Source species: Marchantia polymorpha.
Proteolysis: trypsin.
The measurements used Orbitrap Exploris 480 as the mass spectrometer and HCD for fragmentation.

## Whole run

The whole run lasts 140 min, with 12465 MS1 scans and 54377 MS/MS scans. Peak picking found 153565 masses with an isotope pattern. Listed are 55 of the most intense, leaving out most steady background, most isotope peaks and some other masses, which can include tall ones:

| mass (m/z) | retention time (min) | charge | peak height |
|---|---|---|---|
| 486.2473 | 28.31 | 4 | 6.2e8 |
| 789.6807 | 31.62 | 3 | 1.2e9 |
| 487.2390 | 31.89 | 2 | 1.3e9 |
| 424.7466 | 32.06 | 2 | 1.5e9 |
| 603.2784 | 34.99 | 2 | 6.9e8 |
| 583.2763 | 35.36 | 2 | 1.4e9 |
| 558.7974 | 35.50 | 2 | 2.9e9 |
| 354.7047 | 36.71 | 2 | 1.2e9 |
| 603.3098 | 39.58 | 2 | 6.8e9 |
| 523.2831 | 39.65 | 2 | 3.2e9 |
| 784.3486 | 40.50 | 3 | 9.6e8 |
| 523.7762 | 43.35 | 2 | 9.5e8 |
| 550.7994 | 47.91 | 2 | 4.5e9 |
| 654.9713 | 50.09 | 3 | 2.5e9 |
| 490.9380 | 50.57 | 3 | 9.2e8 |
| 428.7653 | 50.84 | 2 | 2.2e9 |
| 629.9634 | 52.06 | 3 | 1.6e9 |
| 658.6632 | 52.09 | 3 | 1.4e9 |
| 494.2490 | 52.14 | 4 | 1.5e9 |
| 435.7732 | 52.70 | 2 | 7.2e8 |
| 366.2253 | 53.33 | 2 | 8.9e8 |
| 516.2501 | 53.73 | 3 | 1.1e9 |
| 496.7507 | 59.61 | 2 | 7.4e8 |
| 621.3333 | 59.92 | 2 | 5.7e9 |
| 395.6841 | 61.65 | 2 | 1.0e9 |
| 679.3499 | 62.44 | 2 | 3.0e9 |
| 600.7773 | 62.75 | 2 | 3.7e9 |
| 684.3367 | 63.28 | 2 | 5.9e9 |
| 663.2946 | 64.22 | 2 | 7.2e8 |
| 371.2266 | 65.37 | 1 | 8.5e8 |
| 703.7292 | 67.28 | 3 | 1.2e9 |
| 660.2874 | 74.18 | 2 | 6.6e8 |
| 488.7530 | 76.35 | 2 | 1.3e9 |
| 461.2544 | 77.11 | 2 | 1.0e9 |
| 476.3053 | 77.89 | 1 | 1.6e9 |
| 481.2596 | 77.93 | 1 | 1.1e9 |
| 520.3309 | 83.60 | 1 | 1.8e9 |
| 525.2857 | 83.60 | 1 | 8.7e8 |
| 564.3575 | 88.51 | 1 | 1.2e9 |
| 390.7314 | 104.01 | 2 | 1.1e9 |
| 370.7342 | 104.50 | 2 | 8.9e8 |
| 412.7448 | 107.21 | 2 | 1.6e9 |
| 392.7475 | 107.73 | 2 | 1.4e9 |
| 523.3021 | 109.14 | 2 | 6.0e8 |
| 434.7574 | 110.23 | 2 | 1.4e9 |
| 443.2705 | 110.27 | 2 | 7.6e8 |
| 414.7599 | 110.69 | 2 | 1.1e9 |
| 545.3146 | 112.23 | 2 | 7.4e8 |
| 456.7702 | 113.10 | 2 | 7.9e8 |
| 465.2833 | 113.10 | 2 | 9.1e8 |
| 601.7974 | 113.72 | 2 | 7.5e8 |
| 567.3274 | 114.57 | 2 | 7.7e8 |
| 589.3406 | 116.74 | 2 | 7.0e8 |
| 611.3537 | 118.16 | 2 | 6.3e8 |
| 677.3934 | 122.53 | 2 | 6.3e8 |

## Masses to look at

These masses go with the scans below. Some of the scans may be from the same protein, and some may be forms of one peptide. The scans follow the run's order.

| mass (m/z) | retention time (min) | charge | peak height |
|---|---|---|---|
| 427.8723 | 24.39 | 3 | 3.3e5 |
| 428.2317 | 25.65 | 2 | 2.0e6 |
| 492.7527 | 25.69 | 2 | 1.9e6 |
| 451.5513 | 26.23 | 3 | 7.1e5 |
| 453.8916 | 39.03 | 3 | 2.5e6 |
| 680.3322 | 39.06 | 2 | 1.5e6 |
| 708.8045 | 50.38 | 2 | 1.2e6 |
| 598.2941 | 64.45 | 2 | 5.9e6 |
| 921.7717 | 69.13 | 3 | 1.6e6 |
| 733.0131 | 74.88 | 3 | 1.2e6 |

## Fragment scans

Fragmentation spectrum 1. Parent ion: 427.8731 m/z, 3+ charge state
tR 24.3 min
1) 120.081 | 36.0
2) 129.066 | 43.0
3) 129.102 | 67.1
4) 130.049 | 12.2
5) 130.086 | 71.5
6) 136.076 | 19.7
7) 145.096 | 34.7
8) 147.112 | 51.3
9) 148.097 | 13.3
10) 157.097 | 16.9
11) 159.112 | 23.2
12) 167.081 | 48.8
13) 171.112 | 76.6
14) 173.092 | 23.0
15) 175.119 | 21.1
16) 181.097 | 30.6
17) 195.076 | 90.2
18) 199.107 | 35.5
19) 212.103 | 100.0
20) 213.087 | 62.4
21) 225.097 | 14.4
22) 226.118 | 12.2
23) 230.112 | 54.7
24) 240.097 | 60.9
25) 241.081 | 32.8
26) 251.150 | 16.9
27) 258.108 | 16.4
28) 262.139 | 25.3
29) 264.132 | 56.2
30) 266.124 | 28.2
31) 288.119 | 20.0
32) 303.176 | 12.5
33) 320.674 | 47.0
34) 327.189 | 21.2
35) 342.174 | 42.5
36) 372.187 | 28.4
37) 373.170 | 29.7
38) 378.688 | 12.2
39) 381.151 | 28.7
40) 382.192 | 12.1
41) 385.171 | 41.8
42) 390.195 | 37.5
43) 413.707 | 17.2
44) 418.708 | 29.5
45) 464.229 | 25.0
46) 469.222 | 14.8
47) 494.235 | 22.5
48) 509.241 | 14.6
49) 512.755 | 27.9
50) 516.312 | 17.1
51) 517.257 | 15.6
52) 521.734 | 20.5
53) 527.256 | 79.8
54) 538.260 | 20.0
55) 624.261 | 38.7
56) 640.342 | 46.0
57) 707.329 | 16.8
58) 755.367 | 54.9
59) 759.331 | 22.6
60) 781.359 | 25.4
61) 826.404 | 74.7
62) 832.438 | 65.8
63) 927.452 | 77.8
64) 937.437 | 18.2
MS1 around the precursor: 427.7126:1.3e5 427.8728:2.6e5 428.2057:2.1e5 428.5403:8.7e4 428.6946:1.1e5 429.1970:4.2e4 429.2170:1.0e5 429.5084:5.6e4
Candidate: QEPTADLHQDK, probability 0.99
Identified fragments:
1) 120.081 | 36.0 <unknown>
2) 129.066 | 43.0 <unknown>
3) 129.102 | 67.1 <y1-H2O>
4) 130.049 | 12.2 <unknown>
5) 130.086 | 71.5 <y1-NH3>
6) 136.076 | 19.7 <unknown>
7) 145.096 | 34.7 <int(TA-CO)>
8) 147.112 | 51.3 <y1>
9) 148.097 | 13.3 <unknown>
10) 157.097 | 16.9 <unknown>
11) 159.112 | 23.2 <unknown>
12) 167.081 | 48.8 <unknown>
13) 171.112 | 76.6 <int(PT-CO)>
14) 173.092 | 23.0 <int(TA)>
15) 175.119 | 21.1 <unknown>
16) 181.097 | 30.6 <int(PT-H2O)>
17) 195.076 | 90.2 <unknown>
18) 199.107 | 35.5 <int(PT)>
19) 212.103 | 100.0 <unknown>
20) 213.087 | 62.4 <unknown>
21) 225.097 | 14.4 <unknown>
22) 226.118 | 12.2 <unknown>
23) 230.112 | 54.7 <a2>
24) 240.097 | 60.9 <b2-H2O>
25) 241.081 | 32.8 <b2-NH3>
26) 251.150 | 16.9 <int(LH)>
27) 258.108 | 16.4 <b2>
28) 262.139 | 25.3 <y2>
29) 264.132 | 56.2 <y4(2+)>
30) 266.124 | 28.2 <int(HQ)>
31) 288.119 | 20.0 <int(TAD)>
32) 303.176 | 12.5 <unknown>
33) 320.674 | 47.0 <y5(2+)>
34) 327.189 | 21.2 <unknown>
35) 342.174 | 42.5 <y9(3+)>
36) 372.187 | 28.4 <y3-H2O>
37) 373.170 | 29.7 <y3-NH3>
38) 378.688 | 12.2 <unknown>
39) 381.151 | 28.7 <int(HQD)>
40) 382.192 | 12.1 <unknown>
41) 385.171 | 41.8 <int(PTAD)>
42) 390.195 | 37.5 <y3>
43) 413.707 | 17.2 <y7(2+)>
44) 418.708 | 29.5 <unknown>
45) 464.229 | 25.0 <y8(2+)>
46) 469.222 | 14.8 <unknown>
47) 494.235 | 22.5 <int(DLHQ)>
48) 509.241 | 14.6 <unknown>
49) 512.755 | 27.9 <y9(2+)>
50) 516.312 | 17.1 <unknown>
51) 517.257 | 15.6 <unknown>
52) 521.734 | 20.5 <unknown>
53) 527.256 | 79.8 <unknown>
54) 538.260 | 20.0 <unknown>
55) 624.261 | 38.7 <b6-H2O>
56) 640.342 | 46.0 <y5>
57) 707.329 | 16.8 <unknown>
58) 755.367 | 54.9 <unknown>
59) 759.331 | 22.6 <unknown>
60) 781.359 | 25.4 <unknown>
61) 826.404 | 74.7 <y7>
62) 832.438 | 65.8 <unknown>
63) 927.452 | 77.8 <y8>
64) 937.437 | 18.2 <unknown>

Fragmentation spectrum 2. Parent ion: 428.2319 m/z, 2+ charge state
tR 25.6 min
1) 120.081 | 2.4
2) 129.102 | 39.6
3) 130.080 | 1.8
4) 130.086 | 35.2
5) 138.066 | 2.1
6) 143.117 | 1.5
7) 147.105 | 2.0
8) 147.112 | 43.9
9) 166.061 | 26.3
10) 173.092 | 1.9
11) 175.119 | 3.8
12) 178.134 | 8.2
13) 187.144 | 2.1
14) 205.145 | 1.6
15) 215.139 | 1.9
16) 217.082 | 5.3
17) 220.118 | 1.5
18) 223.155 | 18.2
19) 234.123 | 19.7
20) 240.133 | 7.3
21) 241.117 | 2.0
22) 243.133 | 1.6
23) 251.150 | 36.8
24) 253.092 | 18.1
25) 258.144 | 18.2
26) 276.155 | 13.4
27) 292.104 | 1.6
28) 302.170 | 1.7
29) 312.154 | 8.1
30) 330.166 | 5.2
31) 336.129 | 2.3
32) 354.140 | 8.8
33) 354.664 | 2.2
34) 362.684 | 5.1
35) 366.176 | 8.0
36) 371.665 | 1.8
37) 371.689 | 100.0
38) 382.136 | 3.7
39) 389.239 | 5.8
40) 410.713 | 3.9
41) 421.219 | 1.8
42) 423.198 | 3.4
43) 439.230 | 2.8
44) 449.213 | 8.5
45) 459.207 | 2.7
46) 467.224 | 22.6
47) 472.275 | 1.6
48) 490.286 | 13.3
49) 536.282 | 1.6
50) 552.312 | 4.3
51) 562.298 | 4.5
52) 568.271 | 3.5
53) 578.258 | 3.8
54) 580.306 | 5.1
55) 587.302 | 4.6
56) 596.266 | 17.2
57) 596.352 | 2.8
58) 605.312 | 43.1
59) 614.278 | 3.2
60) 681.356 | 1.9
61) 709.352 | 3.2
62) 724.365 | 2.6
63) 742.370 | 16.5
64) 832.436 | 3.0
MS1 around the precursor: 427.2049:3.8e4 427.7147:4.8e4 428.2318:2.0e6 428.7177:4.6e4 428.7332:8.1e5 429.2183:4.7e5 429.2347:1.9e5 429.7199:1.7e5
Candidate: LHDTLEK, probability 0.99
Identified fragments:
1) 120.081 | 2.4 <unknown>
2) 129.102 | 39.6 <y1-H2O>
3) 130.080 | 1.8 <unknown>
4) 130.086 | 35.2 <y1-NH3>
5) 138.066 | 2.1 <unknown>
6) 143.117 | 1.5 <unknown>
7) 147.105 | 2.0 <unknown>
8) 147.112 | 43.9 <y1>
9) 166.061 | 26.3 <unknown>
10) 173.092 | 1.9 <unknown>
11) 175.119 | 3.8 <unknown>
12) 178.134 | 8.2 <unknown>
13) 187.144 | 2.1 <int(TL-CO)>
14) 205.145 | 1.6 <unknown>
15) 215.139 | 1.9 <int(TL)>
16) 217.082 | 5.3 <int(DT)>
17) 220.118 | 1.5 <unknown>
18) 223.155 | 18.2 <a2>
19) 234.123 | 19.7 <unknown>
20) 240.133 | 7.3 <unknown>
21) 241.117 | 2.0 <unknown>
22) 243.133 | 1.6 <int(LE)>
23) 251.150 | 36.8 <b2>
24) 253.092 | 18.1 <int(HD)>
25) 258.144 | 18.2 <y2-H2O>
26) 276.155 | 13.4 <y2>
27) 292.104 | 1.6 <unknown>
28) 302.170 | 1.7 <unknown>
29) 312.154 | 8.1 <int(DTL-H2O)>
30) 330.166 | 5.2 <int(DTL)>
31) 336.129 | 2.3 <int(HDT-H2O)>
32) 354.140 | 8.8 <int(HDT)>
33) 354.664 | 2.2 <unknown>
34) 362.684 | 5.1 <y6-H2O(2+)>
35) 366.176 | 8.0 <b3>
36) 371.665 | 1.8 <unknown>
37) 371.689 | 100.0 <y6(2+)>
38) 382.136 | 3.7 <unknown>
39) 389.239 | 5.8 <y3>
40) 410.713 | 3.9 <unknown>
41) 421.219 | 1.8 <unknown>
42) 423.198 | 3.4 <unknown>
43) 439.230 | 2.8 <a4>
44) 449.213 | 8.5 <b4-H2O>
45) 459.207 | 2.7 <int(DTLE)>
46) 467.224 | 22.6 <b4>
47) 472.275 | 1.6 <y4-H2O>
48) 490.286 | 13.3 <y4>
49) 536.282 | 1.6 <unknown>
50) 552.312 | 4.3 <a5>
51) 562.298 | 4.5 <b5-H2O>
52) 568.271 | 3.5 <unknown>
53) 578.258 | 3.8 <unknown>
54) 580.306 | 5.1 <b5>
55) 587.302 | 4.6 <y5-H2O>
56) 596.266 | 17.2 <unknown>
57) 596.352 | 2.8 <unknown>
58) 605.312 | 43.1 <y5>
59) 614.278 | 3.2 <unknown>
60) 681.356 | 1.9 <a6>
61) 709.352 | 3.2 <b6>
62) 724.365 | 2.6 <y6-H2O>
63) 742.370 | 16.5 <y6>
64) 832.436 | 3.0 <unknown>

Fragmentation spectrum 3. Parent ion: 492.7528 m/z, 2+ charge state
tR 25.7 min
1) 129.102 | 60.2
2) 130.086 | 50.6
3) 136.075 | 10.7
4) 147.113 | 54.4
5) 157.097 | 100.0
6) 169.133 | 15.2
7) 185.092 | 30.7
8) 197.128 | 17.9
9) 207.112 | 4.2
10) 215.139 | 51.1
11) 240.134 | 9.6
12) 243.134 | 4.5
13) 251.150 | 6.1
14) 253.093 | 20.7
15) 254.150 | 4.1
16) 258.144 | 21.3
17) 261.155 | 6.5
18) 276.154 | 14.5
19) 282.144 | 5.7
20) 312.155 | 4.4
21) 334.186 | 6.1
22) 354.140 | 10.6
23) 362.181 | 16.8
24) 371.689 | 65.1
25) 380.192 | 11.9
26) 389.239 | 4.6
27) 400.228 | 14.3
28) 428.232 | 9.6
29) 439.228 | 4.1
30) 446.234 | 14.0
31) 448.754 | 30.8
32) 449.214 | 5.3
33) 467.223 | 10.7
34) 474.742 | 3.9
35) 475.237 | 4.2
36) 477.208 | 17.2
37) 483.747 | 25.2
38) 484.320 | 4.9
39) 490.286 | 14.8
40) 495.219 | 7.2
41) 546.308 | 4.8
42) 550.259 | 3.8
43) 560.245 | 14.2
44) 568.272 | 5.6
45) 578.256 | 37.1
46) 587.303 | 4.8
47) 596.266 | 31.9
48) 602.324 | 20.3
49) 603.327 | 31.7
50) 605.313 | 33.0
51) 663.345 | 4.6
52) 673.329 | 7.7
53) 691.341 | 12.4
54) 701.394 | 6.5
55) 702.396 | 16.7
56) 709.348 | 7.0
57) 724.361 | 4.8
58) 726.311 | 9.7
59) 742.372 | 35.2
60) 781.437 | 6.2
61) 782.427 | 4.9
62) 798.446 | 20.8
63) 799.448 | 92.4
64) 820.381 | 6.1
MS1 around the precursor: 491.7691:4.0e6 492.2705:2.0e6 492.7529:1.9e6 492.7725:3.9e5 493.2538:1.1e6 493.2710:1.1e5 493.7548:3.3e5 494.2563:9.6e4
Against scan 2, this peptide measures about 129.04 Da heavier. The peaks in common include that scan's y1, y2, y3, y4, y5, y6 and y6(2+). Shifted by that mass: scan 2's b2 to 380.192 (b3 here), b3 to 495.219 (b4 here), b4 to 596.266 (b5 here), b5 to 709.348 (b6 here).
Candidate: ELHDTLEK, probability 0.99
Identified fragments:
1) 129.102 | 60.2 <y1-H2O>
2) 130.086 | 50.6 <y1-NH3>
3) 136.075 | 10.7 <unknown>
4) 147.113 | 54.4 <y1>
5) 157.097 | 100.0 <unknown>
6) 169.133 | 15.2 <unknown>
7) 185.092 | 30.7 <unknown>
8) 197.128 | 17.9 <unknown>
9) 207.112 | 4.2 <unknown>
10) 215.139 | 51.1 <a2>
11) 240.134 | 9.6 <unknown>
12) 243.134 | 4.5 <b2>
13) 251.150 | 6.1 <int(LH)>
14) 253.093 | 20.7 <int(HD)>
15) 254.150 | 4.1 <unknown>
16) 258.144 | 21.3 <y2-H2O>
17) 261.155 | 6.5 <unknown>
18) 276.154 | 14.5 <y2>
19) 282.144 | 5.7 <unknown>
20) 312.155 | 4.4 <unknown>
21) 334.186 | 6.1 <unknown>
22) 354.140 | 10.6 <int(HDT)>
23) 362.181 | 16.8 <b3-H2O>
24) 371.689 | 65.1 <y6(2+)>
25) 380.192 | 11.9 <b3>
26) 389.239 | 4.6 <y3>
27) 400.228 | 14.3 <unknown>
28) 428.232 | 9.6 <y7(2+)>
29) 439.228 | 4.1 <unknown>
30) 446.234 | 14.0 <unknown>
31) 448.754 | 30.8 <unknown>
32) 449.214 | 5.3 <unknown>
33) 467.223 | 10.7 <a4>
34) 474.742 | 3.9 <unknown>
35) 475.237 | 4.2 <unknown>
36) 477.208 | 17.2 <b4-H2O>
37) 483.747 | 25.2 <parent-H2O(2+)>
38) 484.320 | 4.9 <unknown>
39) 490.286 | 14.8 <y4>
40) 495.219 | 7.2 <b4>
41) 546.308 | 4.8 <unknown>
42) 550.259 | 3.8 <unknown>
43) 560.245 | 14.2 <unknown>
44) 568.272 | 5.6 <a5>
45) 578.256 | 37.1 <b5-H2O>
46) 587.303 | 4.8 <y5-H2O>
47) 596.266 | 31.9 <b5>
48) 602.324 | 20.3 <unknown>
49) 603.327 | 31.7 <unknown>
50) 605.313 | 33.0 <y5>
51) 663.345 | 4.6 <unknown>
52) 673.329 | 7.7 <unknown>
53) 691.341 | 12.4 <b6-H2O>
54) 701.394 | 6.5 <unknown>
55) 702.396 | 16.7 <unknown>
56) 709.348 | 7.0 <b6>
57) 724.361 | 4.8 <y6-H2O>
58) 726.311 | 9.7 <unknown>
59) 742.372 | 35.2 <y6>
60) 781.437 | 6.2 <unknown>
61) 782.427 | 4.9 <unknown>
62) 798.446 | 20.8 <unknown>
63) 799.448 | 92.4 <unknown>
64) 820.381 | 6.1 <b7-H2O>
Further peaks fit a co-eluting peptide: SPPVGVGQGGK, 2+, precursor 491.77. Ions: b2 185.092; y3 261.155; b3 282.144; y5 446.234; y7 602.324; y8 701.394; y9 798.446

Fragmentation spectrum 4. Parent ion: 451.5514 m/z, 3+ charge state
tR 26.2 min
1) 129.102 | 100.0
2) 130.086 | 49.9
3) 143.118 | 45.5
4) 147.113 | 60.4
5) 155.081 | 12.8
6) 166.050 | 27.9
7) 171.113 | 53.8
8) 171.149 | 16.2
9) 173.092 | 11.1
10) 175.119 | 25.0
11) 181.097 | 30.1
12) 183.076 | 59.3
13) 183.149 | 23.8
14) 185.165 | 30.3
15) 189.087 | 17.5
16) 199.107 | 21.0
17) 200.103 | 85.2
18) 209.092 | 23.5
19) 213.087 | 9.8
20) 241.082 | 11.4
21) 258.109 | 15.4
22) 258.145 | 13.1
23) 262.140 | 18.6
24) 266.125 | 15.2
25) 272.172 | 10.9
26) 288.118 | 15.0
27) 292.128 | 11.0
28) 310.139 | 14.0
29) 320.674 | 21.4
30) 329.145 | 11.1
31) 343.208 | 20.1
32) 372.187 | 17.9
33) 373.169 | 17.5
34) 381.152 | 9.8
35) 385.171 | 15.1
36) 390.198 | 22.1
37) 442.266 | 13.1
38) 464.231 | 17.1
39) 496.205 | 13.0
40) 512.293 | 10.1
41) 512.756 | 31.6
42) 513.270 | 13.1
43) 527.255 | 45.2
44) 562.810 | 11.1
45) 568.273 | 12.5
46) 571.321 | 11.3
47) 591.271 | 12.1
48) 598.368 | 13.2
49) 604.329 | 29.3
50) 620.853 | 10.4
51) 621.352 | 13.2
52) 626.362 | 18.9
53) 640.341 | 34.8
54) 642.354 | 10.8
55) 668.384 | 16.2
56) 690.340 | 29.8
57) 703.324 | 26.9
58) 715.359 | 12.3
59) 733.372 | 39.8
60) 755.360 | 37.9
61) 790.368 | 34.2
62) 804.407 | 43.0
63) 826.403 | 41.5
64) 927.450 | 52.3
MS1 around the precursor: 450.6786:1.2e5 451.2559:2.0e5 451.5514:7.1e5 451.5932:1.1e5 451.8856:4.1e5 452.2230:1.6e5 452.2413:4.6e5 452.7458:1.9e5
Relative to scan 1, the neutral mass is about 71.03 Da heavier. Recurring here: scan 1's y1, y2, y3, y5, y5(2+), y8, y8(2+) and y9(2+). Shifted by that mass: that scan's b2 to 329.145 (b3 here).
Candidate: AQEPTADLHQDK, probability 0.99
Identified fragments:
1) 129.102 | 100.0 <y1-H2O>
2) 130.086 | 49.9 <y1-NH3>
3) 143.118 | 45.5 <unknown>
4) 147.113 | 60.4 <y1>
5) 155.081 | 12.8 <unknown>
6) 166.050 | 27.9 <unknown>
7) 171.113 | 53.8 <unknown>
8) 171.149 | 16.2 <unknown>
9) 173.092 | 11.1 <unknown>
10) 175.119 | 25.0 <unknown>
11) 181.097 | 30.1 <unknown>
12) 183.076 | 59.3 <b2-NH3>
13) 183.149 | 23.8 <unknown>
14) 185.165 | 30.3 <unknown>
15) 189.087 | 17.5 <unknown>
16) 199.107 | 21.0 <unknown>
17) 200.103 | 85.2 <b2>
18) 209.092 | 23.5 <unknown>
19) 213.087 | 9.8 <unknown>
20) 241.082 | 11.4 <unknown>
21) 258.109 | 15.4 <unknown>
22) 258.145 | 13.1 <unknown>
23) 262.140 | 18.6 <y2>
24) 266.125 | 15.2 <unknown>
25) 272.172 | 10.9 <unknown>
26) 288.118 | 15.0 <int(TAD)>
27) 292.128 | 11.0 <unknown>
28) 310.139 | 14.0 <unknown>
29) 320.674 | 21.4 <y5(2+)>
30) 329.145 | 11.1 <b3>
31) 343.208 | 20.1 <unknown>
32) 372.187 | 17.9 <y3-H2O>
33) 373.169 | 17.5 <y3-NH3>
34) 381.152 | 9.8 <int(HQD)>
35) 385.171 | 15.1 <int(PTAD)>
36) 390.198 | 22.1 <y3>
37) 442.266 | 13.1 <unknown>
38) 464.231 | 17.1 <y8(2+)>
39) 496.205 | 13.0 <unknown>
40) 512.293 | 10.1 <unknown>
41) 512.756 | 31.6 <y9(2+)>
42) 513.270 | 13.1 <unknown>
43) 527.255 | 45.2 <unknown>
44) 562.810 | 11.1 <unknown>
45) 568.273 | 12.5 <y10-H2O(2+)>
46) 571.321 | 11.3 <unknown>
47) 591.271 | 12.1 <unknown>
48) 598.368 | 13.2 <unknown>
49) 604.329 | 29.3 <unknown>
50) 620.853 | 10.4 <unknown>
51) 621.352 | 13.2 <unknown>
52) 626.362 | 18.9 <unknown>
53) 640.341 | 34.8 <y5>
54) 642.354 | 10.8 <unknown>
55) 668.384 | 16.2 <unknown>
56) 690.340 | 29.8 <unknown>
57) 703.324 | 26.9 <unknown>
58) 715.359 | 12.3 <unknown>
59) 733.372 | 39.8 <unknown>
60) 755.360 | 37.9 <unknown>
61) 790.368 | 34.2 <unknown>
62) 804.407 | 43.0 <unknown>
63) 826.403 | 41.5 <unknown>
64) 927.450 | 52.3 <y8>

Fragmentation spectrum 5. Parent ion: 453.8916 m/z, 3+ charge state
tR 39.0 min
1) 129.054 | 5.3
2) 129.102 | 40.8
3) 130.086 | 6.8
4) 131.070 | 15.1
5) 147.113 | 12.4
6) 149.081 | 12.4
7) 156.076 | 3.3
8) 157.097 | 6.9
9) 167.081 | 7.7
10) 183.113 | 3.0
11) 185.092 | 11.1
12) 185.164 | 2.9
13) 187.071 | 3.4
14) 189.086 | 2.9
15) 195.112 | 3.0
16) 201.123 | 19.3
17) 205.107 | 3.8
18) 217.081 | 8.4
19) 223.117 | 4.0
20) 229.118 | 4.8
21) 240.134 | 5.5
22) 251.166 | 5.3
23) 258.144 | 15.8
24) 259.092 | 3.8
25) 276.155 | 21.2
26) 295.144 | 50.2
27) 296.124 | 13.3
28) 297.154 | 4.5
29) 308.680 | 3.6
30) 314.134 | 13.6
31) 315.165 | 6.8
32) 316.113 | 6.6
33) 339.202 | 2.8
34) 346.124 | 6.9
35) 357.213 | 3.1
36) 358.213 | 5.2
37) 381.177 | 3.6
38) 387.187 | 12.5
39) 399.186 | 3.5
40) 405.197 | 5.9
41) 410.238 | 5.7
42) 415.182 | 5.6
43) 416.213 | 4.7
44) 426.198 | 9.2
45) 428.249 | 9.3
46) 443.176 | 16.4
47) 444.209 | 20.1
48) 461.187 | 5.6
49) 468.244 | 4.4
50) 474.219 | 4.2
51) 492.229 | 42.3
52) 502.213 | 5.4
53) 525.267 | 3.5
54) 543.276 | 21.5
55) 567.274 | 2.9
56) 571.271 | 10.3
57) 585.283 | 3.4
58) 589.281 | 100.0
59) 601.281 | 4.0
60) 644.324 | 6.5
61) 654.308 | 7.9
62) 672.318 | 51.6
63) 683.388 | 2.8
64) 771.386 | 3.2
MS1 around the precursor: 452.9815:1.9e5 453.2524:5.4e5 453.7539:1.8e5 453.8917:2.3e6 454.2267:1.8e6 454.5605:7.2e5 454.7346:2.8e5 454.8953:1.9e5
Candidate: DLKADEVPSEEK, probability 0.99
Identified fragments:
1) 129.054 | 5.3 <unknown>
2) 129.102 | 40.8 <y1-H2O>
3) 130.086 | 6.8 <y1-NH3>
4) 131.070 | 15.1 <unknown>
5) 147.113 | 12.4 <y1>
6) 149.081 | 12.4 <unknown>
7) 156.076 | 3.3 <unknown>
8) 157.097 | 6.9 <int(PS-CO)>
9) 167.081 | 7.7 <int(PS-H2O)>
10) 183.113 | 3.0 <unknown>
11) 185.092 | 11.1 <int(PS)>
12) 185.164 | 2.9 <unknown>
13) 187.071 | 3.4 <int(AD)>
14) 189.086 | 2.9 <int(SE-CO)>
15) 195.112 | 3.0 <unknown>
16) 201.123 | 19.3 <a2>
17) 205.107 | 3.8 <unknown>
18) 217.081 | 8.4 <int(SE)>
19) 223.117 | 4.0 <unknown>
20) 229.118 | 4.8 <b2>
21) 240.134 | 5.5 <unknown>
22) 251.166 | 5.3 <unknown>
23) 258.144 | 15.8 <y2-H2O>
24) 259.092 | 3.8 <int(EE)>
25) 276.155 | 21.2 <y2>
26) 295.144 | 50.2 <y5(2+)>
27) 296.124 | 13.3 <int(PSE-H2O)>
28) 297.154 | 4.5 <unknown>
29) 308.680 | 3.6 <unknown>
30) 314.134 | 13.6 <int(PSE)>
31) 315.165 | 6.8 <int(KAD)>
32) 316.113 | 6.6 <int(ADE)>
33) 339.202 | 2.8 <b3-H2O>
34) 346.124 | 6.9 <int(SEE)>
35) 357.213 | 3.1 <b3>
36) 358.213 | 5.2 <unknown>
37) 381.177 | 3.6 <unknown>
38) 387.187 | 12.5 <y3-H2O>
39) 399.186 | 3.5 <unknown>
40) 405.197 | 5.9 <y3>
41) 410.238 | 5.7 <b4-H2O>
42) 415.182 | 5.6 <int(ADEV)>
43) 416.213 | 4.7 <unknown>
44) 426.198 | 9.2 <unknown>
45) 428.249 | 9.3 <b4>
46) 443.176 | 16.4 <int(PSEE)>
47) 444.209 | 20.1 <int(KADE)>
48) 461.187 | 5.6 <unknown>
49) 468.244 | 4.4 <unknown>
50) 474.219 | 4.2 <y4-H2O>
51) 492.229 | 42.3 <y4>
52) 502.213 | 5.4 <unknown>
53) 525.267 | 3.5 <b5-H2O>
54) 543.276 | 21.5 <b5>
55) 567.274 | 2.9 <unknown>
56) 571.271 | 10.3 <y5-H2O>
57) 585.283 | 3.4 <unknown>
58) 589.281 | 100.0 <y5>
59) 601.281 | 4.0 <unknown>
60) 644.324 | 6.5 <a6>
61) 654.308 | 7.9 <b6-H2O>
62) 672.318 | 51.6 <b6>
63) 683.388 | 2.8 <unknown>
64) 771.386 | 3.2 <b7>

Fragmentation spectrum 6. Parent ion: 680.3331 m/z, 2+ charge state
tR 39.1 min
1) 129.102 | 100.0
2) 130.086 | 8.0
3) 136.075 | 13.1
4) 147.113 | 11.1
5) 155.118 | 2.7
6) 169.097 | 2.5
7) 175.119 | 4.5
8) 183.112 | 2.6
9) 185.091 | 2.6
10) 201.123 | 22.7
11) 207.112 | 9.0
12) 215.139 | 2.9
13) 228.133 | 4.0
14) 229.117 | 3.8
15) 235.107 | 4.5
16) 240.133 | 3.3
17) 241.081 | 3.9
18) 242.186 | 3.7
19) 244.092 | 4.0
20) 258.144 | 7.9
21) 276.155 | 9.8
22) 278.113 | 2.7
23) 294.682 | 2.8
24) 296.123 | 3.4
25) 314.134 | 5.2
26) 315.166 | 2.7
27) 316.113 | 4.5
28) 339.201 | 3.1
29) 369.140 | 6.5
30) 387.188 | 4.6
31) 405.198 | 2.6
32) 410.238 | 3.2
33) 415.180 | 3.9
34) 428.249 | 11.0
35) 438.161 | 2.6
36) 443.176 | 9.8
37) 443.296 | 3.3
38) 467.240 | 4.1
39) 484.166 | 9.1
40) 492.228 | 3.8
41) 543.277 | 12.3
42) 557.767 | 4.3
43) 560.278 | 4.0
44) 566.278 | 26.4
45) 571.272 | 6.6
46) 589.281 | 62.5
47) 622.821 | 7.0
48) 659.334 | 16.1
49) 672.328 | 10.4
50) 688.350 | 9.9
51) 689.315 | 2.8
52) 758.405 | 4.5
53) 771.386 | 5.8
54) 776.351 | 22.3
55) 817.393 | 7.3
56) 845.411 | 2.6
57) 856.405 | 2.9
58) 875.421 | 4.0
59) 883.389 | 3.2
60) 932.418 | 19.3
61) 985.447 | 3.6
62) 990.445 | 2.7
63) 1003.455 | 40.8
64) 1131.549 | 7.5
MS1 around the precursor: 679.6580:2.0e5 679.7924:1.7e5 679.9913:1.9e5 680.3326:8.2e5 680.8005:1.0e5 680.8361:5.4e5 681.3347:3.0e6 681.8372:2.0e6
Same neutral mass as scan 5, in a different charge state and at about the same time. Shared peaks include that scan's b4, b5, b7, y1, y2, y3, y4 and y5.
Candidate: DLKADEVPSEEK, probability 0.99
Identified fragments:
1) 129.102 | 100.0 <y1-H2O>
2) 130.086 | 8.0 <y1-NH3>
3) 136.075 | 13.1 <unknown>
4) 147.113 | 11.1 <y1>
5) 155.118 | 2.7 <unknown>
6) 169.097 | 2.5 <unknown>
7) 175.119 | 4.5 <unknown>
8) 183.112 | 2.6 <unknown>
9) 185.091 | 2.6 <int(PS)>
10) 201.123 | 22.7 <a2>
11) 207.112 | 9.0 <unknown>
12) 215.139 | 2.9 <unknown>
13) 228.133 | 4.0 <unknown>
14) 229.117 | 3.8 <b2>
15) 235.107 | 4.5 <unknown>
16) 240.133 | 3.3 <unknown>
17) 241.081 | 3.9 <unknown>
18) 242.186 | 3.7 <int(LK)>
19) 244.092 | 4.0 <unknown>
20) 258.144 | 7.9 <y2-H2O>
21) 276.155 | 9.8 <y2>
22) 278.113 | 2.7 <unknown>
23) 294.682 | 2.8 <unknown>
24) 296.123 | 3.4 <int(PSE-H2O)>
25) 314.134 | 5.2 <int(PSE)>
26) 315.166 | 2.7 <int(KAD)>
27) 316.113 | 4.5 <int(ADE)>
28) 339.201 | 3.1 <b3-H2O>
29) 369.140 | 6.5 <unknown>
30) 387.188 | 4.6 <y3-H2O>
31) 405.198 | 2.6 <y3>
32) 410.238 | 3.2 <b4-H2O>
33) 415.180 | 3.9 <int(ADEV)>
34) 428.249 | 11.0 <b4>
35) 438.161 | 2.6 <unknown>
36) 443.176 | 9.8 <int(PSEE)>
37) 443.296 | 3.3 <unknown>
38) 467.240 | 4.1 <unknown>
39) 484.166 | 9.1 <unknown>
40) 492.228 | 3.8 <y4>
41) 543.277 | 12.3 <b5>
42) 557.767 | 4.3 <y10-NH3(2+)>
43) 560.278 | 4.0 <unknown>
44) 566.278 | 26.4 <y10(2+)>
45) 571.272 | 6.6 <y5-H2O>
46) 589.281 | 62.5 <y5>
47) 622.821 | 7.0 <y11(2+)>
48) 659.334 | 16.1 <unknown>
49) 672.328 | 10.4 <unknown>
50) 688.350 | 9.9 <y6>
51) 689.315 | 2.8 <unknown>
52) 758.405 | 4.5 <unknown>
53) 771.386 | 5.8 <b7>
54) 776.351 | 22.3 <unknown>
55) 817.393 | 7.3 <y7>
56) 845.411 | 2.6 <unknown>
57) 856.405 | 2.9 <unknown>
58) 875.421 | 4.0 <unknown>
59) 883.389 | 3.2 <unknown>
60) 932.418 | 19.3 <y8>
61) 985.447 | 3.6 <y9-H2O>
62) 990.445 | 2.7 <unknown>
63) 1003.455 | 40.8 <y9>
64) 1131.549 | 7.5 <y10>

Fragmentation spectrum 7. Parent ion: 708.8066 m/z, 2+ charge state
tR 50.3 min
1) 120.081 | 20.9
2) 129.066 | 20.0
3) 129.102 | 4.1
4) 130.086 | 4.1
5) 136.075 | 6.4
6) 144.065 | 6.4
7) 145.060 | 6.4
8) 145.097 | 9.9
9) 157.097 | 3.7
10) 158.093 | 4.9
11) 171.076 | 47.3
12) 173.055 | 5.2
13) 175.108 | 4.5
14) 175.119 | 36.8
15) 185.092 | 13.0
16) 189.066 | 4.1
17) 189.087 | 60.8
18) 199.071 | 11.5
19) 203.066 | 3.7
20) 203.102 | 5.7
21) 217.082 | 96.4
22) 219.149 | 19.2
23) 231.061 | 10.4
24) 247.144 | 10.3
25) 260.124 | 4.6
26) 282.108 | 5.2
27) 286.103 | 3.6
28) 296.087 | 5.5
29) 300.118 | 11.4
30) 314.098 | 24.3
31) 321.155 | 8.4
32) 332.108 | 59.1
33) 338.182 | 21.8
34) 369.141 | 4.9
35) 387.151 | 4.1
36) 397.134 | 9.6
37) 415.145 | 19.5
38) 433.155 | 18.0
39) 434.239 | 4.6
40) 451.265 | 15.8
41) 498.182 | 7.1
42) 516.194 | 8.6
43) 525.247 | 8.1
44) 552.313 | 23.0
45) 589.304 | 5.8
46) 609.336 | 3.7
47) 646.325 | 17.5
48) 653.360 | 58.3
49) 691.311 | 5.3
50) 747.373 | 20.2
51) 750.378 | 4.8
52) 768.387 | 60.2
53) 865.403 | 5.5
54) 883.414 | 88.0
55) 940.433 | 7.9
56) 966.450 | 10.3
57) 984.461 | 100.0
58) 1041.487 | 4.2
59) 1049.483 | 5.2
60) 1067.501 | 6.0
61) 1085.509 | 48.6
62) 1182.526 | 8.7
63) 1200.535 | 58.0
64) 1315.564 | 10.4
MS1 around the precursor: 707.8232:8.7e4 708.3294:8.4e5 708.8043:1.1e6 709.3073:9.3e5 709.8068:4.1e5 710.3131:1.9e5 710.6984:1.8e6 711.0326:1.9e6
Candidate: TDDTTDDTTLYR, probability 0.99
Identified fragments:
1) 120.081 | 20.9 <unknown>
2) 129.066 | 20.0 <unknown>
3) 129.102 | 4.1 <unknown>
4) 130.086 | 4.1 <unknown>
5) 136.075 | 6.4 <immonium Y>
6) 144.065 | 6.4 <unknown>
7) 145.060 | 6.4 <unknown>
8) 145.097 | 9.9 <unknown>
9) 157.097 | 3.7 <unknown>
10) 158.093 | 4.9 <y1-NH3>
11) 171.076 | 47.3 <unknown>
12) 173.055 | 5.2 <unknown>
13) 175.108 | 4.5 <int(TT-CO)>
14) 175.119 | 36.8 <y1>
15) 185.092 | 13.0 <int(TT-H2O)>
16) 189.066 | 4.1 <unknown>
17) 189.087 | 60.8 <a2>
18) 199.071 | 11.5 <b2-H2O>
19) 203.066 | 3.7 <int(DD-CO)>
20) 203.102 | 5.7 <int(TT)>
21) 217.082 | 96.4 <b2>
22) 219.149 | 19.2 <unknown>
23) 231.061 | 10.4 <int(DD)>
24) 247.144 | 10.3 <unknown>
25) 260.124 | 4.6 <unknown>
26) 282.108 | 5.2 <unknown>
27) 286.103 | 3.6 <unknown>
28) 296.087 | 5.5 <unknown>
29) 300.118 | 11.4 <unknown>
30) 314.098 | 24.3 <b3-H2O>
31) 321.155 | 8.4 <y2-NH3>
32) 332.108 | 59.1 <b3>
33) 338.182 | 21.8 <y2>
34) 369.141 | 4.9 <unknown>
35) 387.151 | 4.1 <unknown>
36) 397.134 | 9.6 <unknown>
37) 415.145 | 19.5 <b4-H2O>
38) 433.155 | 18.0 <b4>
39) 434.239 | 4.6 <y3-NH3>
40) 451.265 | 15.8 <y3>
41) 498.182 | 7.1 <unknown>
42) 516.194 | 8.6 <b5-H2O>
43) 525.247 | 8.1 <unknown>
44) 552.313 | 23.0 <y4>
45) 589.304 | 5.8 <unknown>
46) 609.336 | 3.7 <unknown>
47) 646.325 | 17.5 <unknown>
48) 653.360 | 58.3 <y5>
49) 691.311 | 5.3 <unknown>
50) 747.373 | 20.2 <unknown>
51) 750.378 | 4.8 <y6-H2O>
52) 768.387 | 60.2 <y6>
53) 865.403 | 5.5 <y7-H2O>
54) 883.414 | 88.0 <y7>
55) 940.433 | 7.9 <unknown>
56) 966.450 | 10.3 <y8-H2O>
57) 984.461 | 100.0 <y8>
58) 1041.487 | 4.2 <unknown>
59) 1049.483 | 5.2 <unknown>
60) 1067.501 | 6.0 <y9-H2O>
61) 1085.509 | 48.6 <y9>
62) 1182.526 | 8.7 <y10-H2O>
63) 1200.535 | 58.0 <y10>
64) 1315.564 | 10.4 <y11>

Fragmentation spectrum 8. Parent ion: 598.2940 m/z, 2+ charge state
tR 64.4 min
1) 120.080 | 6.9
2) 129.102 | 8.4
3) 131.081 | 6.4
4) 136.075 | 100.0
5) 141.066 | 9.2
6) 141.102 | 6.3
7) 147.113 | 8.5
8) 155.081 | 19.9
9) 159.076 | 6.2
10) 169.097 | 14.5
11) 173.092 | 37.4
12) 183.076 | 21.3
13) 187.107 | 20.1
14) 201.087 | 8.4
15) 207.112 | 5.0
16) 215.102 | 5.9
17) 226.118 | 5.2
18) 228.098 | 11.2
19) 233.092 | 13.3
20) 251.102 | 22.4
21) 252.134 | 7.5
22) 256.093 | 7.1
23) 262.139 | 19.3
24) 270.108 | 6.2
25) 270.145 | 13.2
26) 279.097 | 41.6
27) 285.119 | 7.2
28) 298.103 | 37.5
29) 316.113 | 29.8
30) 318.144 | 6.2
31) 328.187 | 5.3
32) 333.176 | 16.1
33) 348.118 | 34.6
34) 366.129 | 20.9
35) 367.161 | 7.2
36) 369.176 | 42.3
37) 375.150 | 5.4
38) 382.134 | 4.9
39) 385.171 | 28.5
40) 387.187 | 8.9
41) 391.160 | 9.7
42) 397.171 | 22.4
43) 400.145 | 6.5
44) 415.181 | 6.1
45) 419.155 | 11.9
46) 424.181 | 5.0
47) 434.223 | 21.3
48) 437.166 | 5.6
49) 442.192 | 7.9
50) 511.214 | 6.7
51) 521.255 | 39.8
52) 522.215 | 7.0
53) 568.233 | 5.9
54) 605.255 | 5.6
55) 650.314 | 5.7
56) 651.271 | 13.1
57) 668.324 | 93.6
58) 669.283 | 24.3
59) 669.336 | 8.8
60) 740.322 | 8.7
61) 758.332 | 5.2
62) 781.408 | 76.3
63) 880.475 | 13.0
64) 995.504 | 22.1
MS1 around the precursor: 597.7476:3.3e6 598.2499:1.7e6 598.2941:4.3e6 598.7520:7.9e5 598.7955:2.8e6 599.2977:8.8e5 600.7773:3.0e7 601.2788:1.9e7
Candidate: EADVIFSTADK, probability 0.99
Identified fragments:
1) 120.080 | 6.9 <immonium F>
2) 129.102 | 8.4 <y1-H2O>
3) 131.081 | 6.4 <unknown>
4) 136.075 | 100.0 <unknown>
5) 141.066 | 9.2 <unknown>
6) 141.102 | 6.3 <unknown>
7) 147.113 | 8.5 <y1>
8) 155.081 | 19.9 <unknown>
9) 159.076 | 6.2 <unknown>
10) 169.097 | 14.5 <unknown>
11) 173.092 | 37.4 <a2>
12) 183.076 | 21.3 <b2-H2O>
13) 187.107 | 20.1 <int(DV-CO)>
14) 201.087 | 8.4 <b2>
15) 207.112 | 5.0 <unknown>
16) 215.102 | 5.9 <int(DV)>
17) 226.118 | 5.2 <unknown>
18) 228.098 | 11.2 <unknown>
19) 233.092 | 13.3 <unknown>
20) 251.102 | 22.4 <unknown>
21) 252.134 | 7.5 <unknown>
22) 256.093 | 7.1 <unknown>
23) 262.139 | 19.3 <y2>
24) 270.108 | 6.2 <unknown>
25) 270.145 | 13.2 <unknown>
26) 279.097 | 41.6 <unknown>
27) 285.119 | 7.2 <unknown>
28) 298.103 | 37.5 <b3-H2O>
29) 316.113 | 29.8 <b3>
30) 318.144 | 6.2 <unknown>
31) 328.187 | 5.3 <int(DVI)>
32) 333.176 | 16.1 <y3>
33) 348.118 | 34.6 <unknown>
34) 366.129 | 20.9 <unknown>
35) 367.161 | 7.2 <unknown>
36) 369.176 | 42.3 <unknown>
37) 375.150 | 5.4 <int(STAD)>
38) 382.134 | 4.9 <unknown>
39) 385.171 | 28.5 <unknown>
40) 387.187 | 8.9 <a4>
41) 391.160 | 9.7 <unknown>
42) 397.171 | 22.4 <b4-H2O>
43) 400.145 | 6.5 <unknown>
44) 415.181 | 6.1 <b4>
45) 419.155 | 11.9 <unknown>
46) 424.181 | 5.0 <unknown>
47) 434.223 | 21.3 <y4>
48) 437.166 | 5.6 <unknown>
49) 442.192 | 7.9 <unknown>
50) 511.214 | 6.7 <unknown>
51) 521.255 | 39.8 <y5>
52) 522.215 | 7.0 <unknown>
53) 568.233 | 5.9 <unknown>
54) 605.255 | 5.6 <unknown>
55) 650.314 | 5.7 <y6-H2O>
56) 651.271 | 13.1 <unknown>
57) 668.324 | 93.6 <y6>
58) 669.283 | 24.3 <unknown>
59) 669.336 | 8.8 <unknown>
60) 740.322 | 8.7 <unknown>
61) 758.332 | 5.2 <unknown>
62) 781.408 | 76.3 <y7>
63) 880.475 | 13.0 <y8>
64) 995.504 | 22.1 <y9>

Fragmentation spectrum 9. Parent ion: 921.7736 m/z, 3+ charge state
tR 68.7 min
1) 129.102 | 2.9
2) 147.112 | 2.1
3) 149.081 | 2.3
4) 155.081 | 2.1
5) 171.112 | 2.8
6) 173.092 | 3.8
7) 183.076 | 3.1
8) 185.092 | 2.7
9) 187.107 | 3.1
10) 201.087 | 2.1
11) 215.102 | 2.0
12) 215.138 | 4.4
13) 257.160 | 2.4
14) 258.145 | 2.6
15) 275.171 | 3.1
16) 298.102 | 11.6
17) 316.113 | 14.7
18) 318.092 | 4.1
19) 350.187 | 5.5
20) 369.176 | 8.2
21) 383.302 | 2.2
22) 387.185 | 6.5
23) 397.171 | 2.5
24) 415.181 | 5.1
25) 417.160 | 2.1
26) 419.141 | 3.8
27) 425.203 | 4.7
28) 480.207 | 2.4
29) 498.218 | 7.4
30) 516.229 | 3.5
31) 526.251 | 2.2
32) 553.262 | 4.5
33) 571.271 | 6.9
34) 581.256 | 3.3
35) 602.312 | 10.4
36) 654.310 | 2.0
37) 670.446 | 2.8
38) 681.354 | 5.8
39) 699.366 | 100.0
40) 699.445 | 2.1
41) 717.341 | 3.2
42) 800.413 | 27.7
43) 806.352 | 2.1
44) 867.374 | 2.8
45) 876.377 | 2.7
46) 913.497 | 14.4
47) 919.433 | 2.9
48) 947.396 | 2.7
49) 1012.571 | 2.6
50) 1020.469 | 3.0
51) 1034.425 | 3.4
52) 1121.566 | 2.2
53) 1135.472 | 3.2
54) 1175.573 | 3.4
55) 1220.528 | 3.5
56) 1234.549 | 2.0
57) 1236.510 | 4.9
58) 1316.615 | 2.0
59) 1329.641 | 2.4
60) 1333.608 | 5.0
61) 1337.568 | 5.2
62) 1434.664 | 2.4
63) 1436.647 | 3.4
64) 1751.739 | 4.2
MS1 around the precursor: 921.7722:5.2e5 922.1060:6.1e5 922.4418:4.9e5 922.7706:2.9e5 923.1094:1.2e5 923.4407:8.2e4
Candidate: EADVTTTSGDKDLTSDDVLTPPTEQK, probability 0.99
Identified fragments:
1) 129.102 | 2.9 <y1-H2O>
2) 147.112 | 2.1 <y1>
3) 149.081 | 2.3 <unknown>
4) 155.081 | 2.1 <unknown>
5) 171.112 | 2.8 <unknown>
6) 173.092 | 3.8 <a2>
7) 183.076 | 3.1 <b2-H2O>
8) 185.092 | 2.7 <unknown>
9) 187.107 | 3.1 <int(DV-CO)>
10) 201.087 | 2.1 <b2>
11) 215.102 | 2.0 <int(DV)>
12) 215.138 | 4.4 <int(LT)>
13) 257.160 | 2.4 <y2-H2O>
14) 258.145 | 2.6 <y2-NH3>
15) 275.171 | 3.1 <y2>
16) 298.102 | 11.6 <b3-H2O>
17) 316.113 | 14.7 <b3>
18) 318.092 | 4.1 <int(SDD)>
19) 350.187 | 5.5 <y6(2+)>
20) 369.176 | 8.2 <unknown>
21) 383.302 | 2.2 <unknown>
22) 387.185 | 6.5 <y3-NH3>
23) 397.171 | 2.5 <b4-H2O>
24) 415.181 | 5.1 <b4>
25) 417.160 | 2.1 <int(SDDV)>
26) 419.141 | 3.8 <int(TSDD)>
27) 425.203 | 4.7 <int(PPTE)>
28) 480.207 | 2.4 <unknown>
29) 498.218 | 7.4 <b5-H2O>
30) 516.229 | 3.5 <b5>
31) 526.251 | 2.2 <unknown>
32) 553.262 | 4.5 <int(PPTEQ)>
33) 571.271 | 6.9 <unknown>
34) 581.256 | 3.3 <unknown>
35) 602.312 | 10.4 <y5>
36) 654.310 | 2.0 <unknown>
37) 670.446 | 2.8 <unknown>
38) 681.354 | 5.8 <y6-H2O>
39) 699.366 | 100.0 <y6>
40) 699.445 | 2.1 <unknown>
41) 717.341 | 3.2 <unknown>
42) 800.413 | 27.7 <y7>
43) 806.352 | 2.1 <unknown>
44) 867.374 | 2.8 <b17-H2O(2+)>
45) 876.377 | 2.7 <b17(2+)>
46) 913.497 | 14.4 <y8>
47) 919.433 | 2.9 <unknown>
48) 947.396 | 2.7 <unknown>
49) 1012.571 | 2.6 <y9>
50) 1020.469 | 3.0 <unknown>
51) 1034.425 | 3.4 <unknown>
52) 1121.566 | 2.2 <unknown>
53) 1135.472 | 3.2 <unknown>
54) 1175.573 | 3.4 <unknown>
55) 1220.528 | 3.5 <b12>
56) 1234.549 | 2.0 <unknown>
57) 1236.510 | 4.9 <unknown>
58) 1316.615 | 2.0 <unknown>
59) 1329.641 | 2.4 <y12>
60) 1333.608 | 5.0 <b13>
61) 1337.568 | 5.2 <unknown>
62) 1434.664 | 2.4 <b14>
63) 1436.647 | 3.4 <unknown>
64) 1751.739 | 4.2 <b17>

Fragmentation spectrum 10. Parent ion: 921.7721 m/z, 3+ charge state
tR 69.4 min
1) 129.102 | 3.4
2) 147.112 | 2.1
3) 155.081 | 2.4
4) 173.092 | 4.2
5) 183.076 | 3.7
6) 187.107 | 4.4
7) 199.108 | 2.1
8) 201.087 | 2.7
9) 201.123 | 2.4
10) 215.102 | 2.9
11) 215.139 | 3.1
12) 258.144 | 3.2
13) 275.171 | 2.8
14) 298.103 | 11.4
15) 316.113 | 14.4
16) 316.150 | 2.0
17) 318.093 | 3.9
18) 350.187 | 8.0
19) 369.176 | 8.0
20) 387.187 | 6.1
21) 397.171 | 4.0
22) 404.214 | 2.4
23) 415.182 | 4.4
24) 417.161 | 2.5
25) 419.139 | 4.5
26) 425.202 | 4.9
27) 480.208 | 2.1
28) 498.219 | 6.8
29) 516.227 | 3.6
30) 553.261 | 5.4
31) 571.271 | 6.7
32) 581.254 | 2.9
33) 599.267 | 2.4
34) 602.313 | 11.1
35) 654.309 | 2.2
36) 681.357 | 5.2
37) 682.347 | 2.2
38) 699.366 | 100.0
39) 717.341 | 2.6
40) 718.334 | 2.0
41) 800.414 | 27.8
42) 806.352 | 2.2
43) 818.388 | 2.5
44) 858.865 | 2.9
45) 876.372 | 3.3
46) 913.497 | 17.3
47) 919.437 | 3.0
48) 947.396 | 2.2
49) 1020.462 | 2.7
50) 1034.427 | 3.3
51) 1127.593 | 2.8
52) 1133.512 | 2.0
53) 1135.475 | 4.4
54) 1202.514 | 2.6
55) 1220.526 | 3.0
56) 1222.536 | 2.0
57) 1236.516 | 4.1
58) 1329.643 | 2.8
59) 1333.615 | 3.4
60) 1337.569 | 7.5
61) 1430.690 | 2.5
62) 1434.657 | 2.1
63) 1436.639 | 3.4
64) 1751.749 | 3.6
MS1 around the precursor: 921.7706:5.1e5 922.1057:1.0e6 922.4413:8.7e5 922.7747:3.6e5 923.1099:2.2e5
Same precursor as scan 9. The peaks in common include scan 9's y1, y2, y5, y6, y6(2+), y7, y8 and y12.
Candidate: EADVTTTSGDKDLTSDDVLTPPTEQK, probability 0.99
Identified fragments:
1) 129.102 | 3.4 <y1-H2O>
2) 147.112 | 2.1 <y1>
3) 155.081 | 2.4 <unknown>
4) 173.092 | 4.2 <a2>
5) 183.076 | 3.7 <b2-H2O>
6) 187.107 | 4.4 <int(DV-CO)>
7) 199.108 | 2.1 <int(TP)>
8) 201.087 | 2.7 <b2>
9) 201.123 | 2.4 <int(VT)>
10) 215.102 | 2.9 <int(DV)>
11) 215.139 | 3.1 <int(LT)>
12) 258.144 | 3.2 <y2-NH3>
13) 275.171 | 2.8 <y2>
14) 298.103 | 11.4 <b3-H2O>
15) 316.113 | 14.4 <b3>
16) 316.150 | 2.0 <int(DVT)>
17) 318.093 | 3.9 <int(SDD)>
18) 350.187 | 8.0 <y6(2+)>
19) 369.176 | 8.0 <unknown>
20) 387.187 | 6.1 <y3-NH3>
21) 397.171 | 4.0 <b4-H2O>
22) 404.214 | 2.4 <y3>
23) 415.182 | 4.4 <b4>
24) 417.161 | 2.5 <int(SDDV)>
25) 419.139 | 4.5 <int(TSDD)>
26) 425.202 | 4.9 <int(PPTE)>
27) 480.208 | 2.1 <unknown>
28) 498.219 | 6.8 <b5-H2O>
29) 516.227 | 3.6 <b5>
30) 553.261 | 5.4 <int(PPTEQ)>
31) 571.271 | 6.7 <unknown>
32) 581.254 | 2.9 <unknown>
33) 599.267 | 2.4 <b6-H2O>
34) 602.313 | 11.1 <y5>
35) 654.309 | 2.2 <unknown>
36) 681.357 | 5.2 <y6-H2O>
37) 682.347 | 2.2 <unknown>
38) 699.366 | 100.0 <y6>
39) 717.341 | 2.6 <unknown>
40) 718.334 | 2.0 <unknown>
41) 800.414 | 27.8 <y7>
42) 806.352 | 2.2 <unknown>
43) 818.388 | 2.5 <unknown>
44) 858.865 | 2.9 <unknown>
45) 876.372 | 3.3 <b17(2+)>
46) 913.497 | 17.3 <y8>
47) 919.437 | 3.0 <unknown>
48) 947.396 | 2.2 <unknown>
49) 1020.462 | 2.7 <unknown>
50) 1034.427 | 3.3 <unknown>
51) 1127.593 | 2.8 <y10>
52) 1133.512 | 2.0 <unknown>
53) 1135.475 | 4.4 <unknown>
54) 1202.514 | 2.6 <b12-H2O>
55) 1220.526 | 3.0 <b12>
56) 1222.536 | 2.0 <unknown>
57) 1236.516 | 4.1 <unknown>
58) 1329.643 | 2.8 <y12>
59) 1333.615 | 3.4 <b13>
60) 1337.569 | 7.5 <unknown>
61) 1430.690 | 2.5 <y13>
62) 1434.657 | 2.1 <b14>
63) 1436.639 | 3.4 <unknown>
64) 1751.749 | 3.6 <b17>

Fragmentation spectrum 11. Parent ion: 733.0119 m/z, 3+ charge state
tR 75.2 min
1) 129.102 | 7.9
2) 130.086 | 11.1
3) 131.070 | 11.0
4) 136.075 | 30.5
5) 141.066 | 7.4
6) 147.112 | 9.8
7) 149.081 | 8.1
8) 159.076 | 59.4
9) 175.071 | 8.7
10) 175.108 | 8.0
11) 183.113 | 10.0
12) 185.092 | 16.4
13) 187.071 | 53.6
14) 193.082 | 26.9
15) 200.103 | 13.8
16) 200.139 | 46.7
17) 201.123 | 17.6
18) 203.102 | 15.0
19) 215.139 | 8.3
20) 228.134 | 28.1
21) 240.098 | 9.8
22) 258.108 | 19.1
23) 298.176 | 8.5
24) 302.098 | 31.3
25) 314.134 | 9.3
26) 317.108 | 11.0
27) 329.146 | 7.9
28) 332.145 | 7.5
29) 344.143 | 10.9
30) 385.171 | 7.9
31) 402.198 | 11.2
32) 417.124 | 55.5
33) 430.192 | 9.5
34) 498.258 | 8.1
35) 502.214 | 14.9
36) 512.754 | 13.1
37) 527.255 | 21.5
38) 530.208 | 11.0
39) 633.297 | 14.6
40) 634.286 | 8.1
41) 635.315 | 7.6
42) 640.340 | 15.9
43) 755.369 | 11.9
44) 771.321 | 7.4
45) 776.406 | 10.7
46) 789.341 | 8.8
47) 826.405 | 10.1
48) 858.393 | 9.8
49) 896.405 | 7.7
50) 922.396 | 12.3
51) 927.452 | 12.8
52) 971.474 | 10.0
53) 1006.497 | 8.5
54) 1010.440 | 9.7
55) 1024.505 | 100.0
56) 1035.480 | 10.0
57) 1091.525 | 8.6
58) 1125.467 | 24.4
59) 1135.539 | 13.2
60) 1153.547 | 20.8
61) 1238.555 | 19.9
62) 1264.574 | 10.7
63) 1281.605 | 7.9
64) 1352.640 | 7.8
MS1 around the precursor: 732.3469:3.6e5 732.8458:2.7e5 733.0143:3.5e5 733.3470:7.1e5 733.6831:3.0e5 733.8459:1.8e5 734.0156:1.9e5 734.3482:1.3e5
Compared with scan 4, this peptide measures about 844.38 Da heavier. Recurring here: that scan's y1, y5, y8 and y9(2+).
Candidate: DADDILTTAQEPTADLHQDK, probability 0.99
Identified fragments:
1) 129.102 | 7.9 <y1-H2O>
2) 130.086 | 11.1 <y1-NH3>
3) 131.070 | 11.0 <unknown>
4) 136.075 | 30.5 <unknown>
5) 141.066 | 7.4 <unknown>
6) 147.112 | 9.8 <y1>
7) 149.081 | 8.1 <unknown>
8) 159.076 | 59.4 <a2>
9) 175.071 | 8.7 <unknown>
10) 175.108 | 8.0 <int(TT-CO)>
11) 183.113 | 10.0 <unknown>
12) 185.092 | 16.4 <int(TT-H2O)>
13) 187.071 | 53.6 <b2>
14) 193.082 | 26.9 <unknown>
15) 200.103 | 13.8 <int(AQ)>
16) 200.139 | 46.7 <unknown>
17) 201.123 | 17.6 <unknown>
18) 203.102 | 15.0 <int(TT)>
19) 215.139 | 8.3 <int(LT)>
20) 228.134 | 28.1 <unknown>
21) 240.098 | 9.8 <int(QE-H2O)>
22) 258.108 | 19.1 <int(QE)>
23) 298.176 | 8.5 <unknown>
24) 302.098 | 31.3 <b3>
25) 314.134 | 9.3 <unknown>
26) 317.108 | 11.0 <unknown>
27) 329.146 | 7.9 <int(AQE)>
28) 332.145 | 7.5 <unknown>
29) 344.143 | 10.9 <int(DDI)>
30) 385.171 | 7.9 <int(PTAD)>
31) 402.198 | 11.2 <int(TTAQ)>
32) 417.124 | 55.5 <b4>
33) 430.192 | 9.5 <int(TAQE)>
34) 498.258 | 8.1 <int(PTADL)>
35) 502.214 | 14.9 <a5>
36) 512.754 | 13.1 <y9(2+)>
37) 527.255 | 21.5 <y4>
38) 530.208 | 11.0 <b5>
39) 633.297 | 14.6 <unknown>
40) 634.286 | 8.1 <unknown>
41) 635.315 | 7.6 <int(PTADLH)>
42) 640.340 | 15.9 <y5>
43) 755.369 | 11.9 <y6>
44) 771.321 | 7.4 <unknown>
45) 776.406 | 10.7 <unknown>
46) 789.341 | 8.8 <unknown>
47) 826.405 | 10.1 <y7>
48) 858.393 | 9.8 <unknown>
49) 896.405 | 7.7 <unknown>
50) 922.396 | 12.3 <unknown>
51) 927.452 | 12.8 <y8>
52) 971.474 | 10.0 <unknown>
53) 1006.497 | 8.5 <y9-H2O>
54) 1010.440 | 9.7 <unknown>
55) 1024.505 | 100.0 <y9>
56) 1035.480 | 10.0 <unknown>
57) 1091.525 | 8.6 <unknown>
58) 1125.467 | 24.4 <unknown>
59) 1135.539 | 13.2 <y10-H2O>
60) 1153.547 | 20.8 <y10>
61) 1238.555 | 19.9 <unknown>
62) 1264.574 | 10.7 <y11-NH3>
63) 1281.605 | 7.9 <y11>
64) 1352.640 | 7.8 <y12>

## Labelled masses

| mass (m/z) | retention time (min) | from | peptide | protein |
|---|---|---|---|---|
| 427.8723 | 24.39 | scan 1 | QEPTADLHQDK | Uncharacterized protein (A0A2R6WKH0) |
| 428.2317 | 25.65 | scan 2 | LHDTLEK | Uncharacterized protein (A0A2R6WKH0) |
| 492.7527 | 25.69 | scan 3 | ELHDTLEK | Uncharacterized protein (A0A2R6WKH0) |
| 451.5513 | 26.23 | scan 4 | AQEPTADLHQDK | Uncharacterized protein (A0A2R6WKH0) |
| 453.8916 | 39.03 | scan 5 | DLKADEVPSEEK | Uncharacterized protein (A0A2R6WKH0) |
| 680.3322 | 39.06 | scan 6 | DLKADEVPSEEK | Uncharacterized protein (A0A2R6WKH0) |
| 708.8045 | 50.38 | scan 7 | TDDTTDDTTLYR | Uncharacterized protein (A0A2R6WKH0) |
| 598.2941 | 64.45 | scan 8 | EADVIFSTADK | Uncharacterized protein (A0A2R6WKH0) |
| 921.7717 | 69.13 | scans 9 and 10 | EADVTTTSGDKDLTSDDVLTPPTEQK | Uncharacterized protein (A0A2R6WKH0) |
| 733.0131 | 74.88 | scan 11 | DADDILTTAQEPTADLHQDK | Uncharacterized protein (A0A2R6WKH0) |

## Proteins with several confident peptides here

- Scans 1, 2, 3, 4, 5, 6, 7, 8, 9, 10 and 11: 9 peptides of Uncharacterized protein (MARPO_0081s0068, A0A2R6WKH0). These scans cover residues 5363-5385, 5432-5459, 5485-5496 and 5585-5610 of its 9934 residues.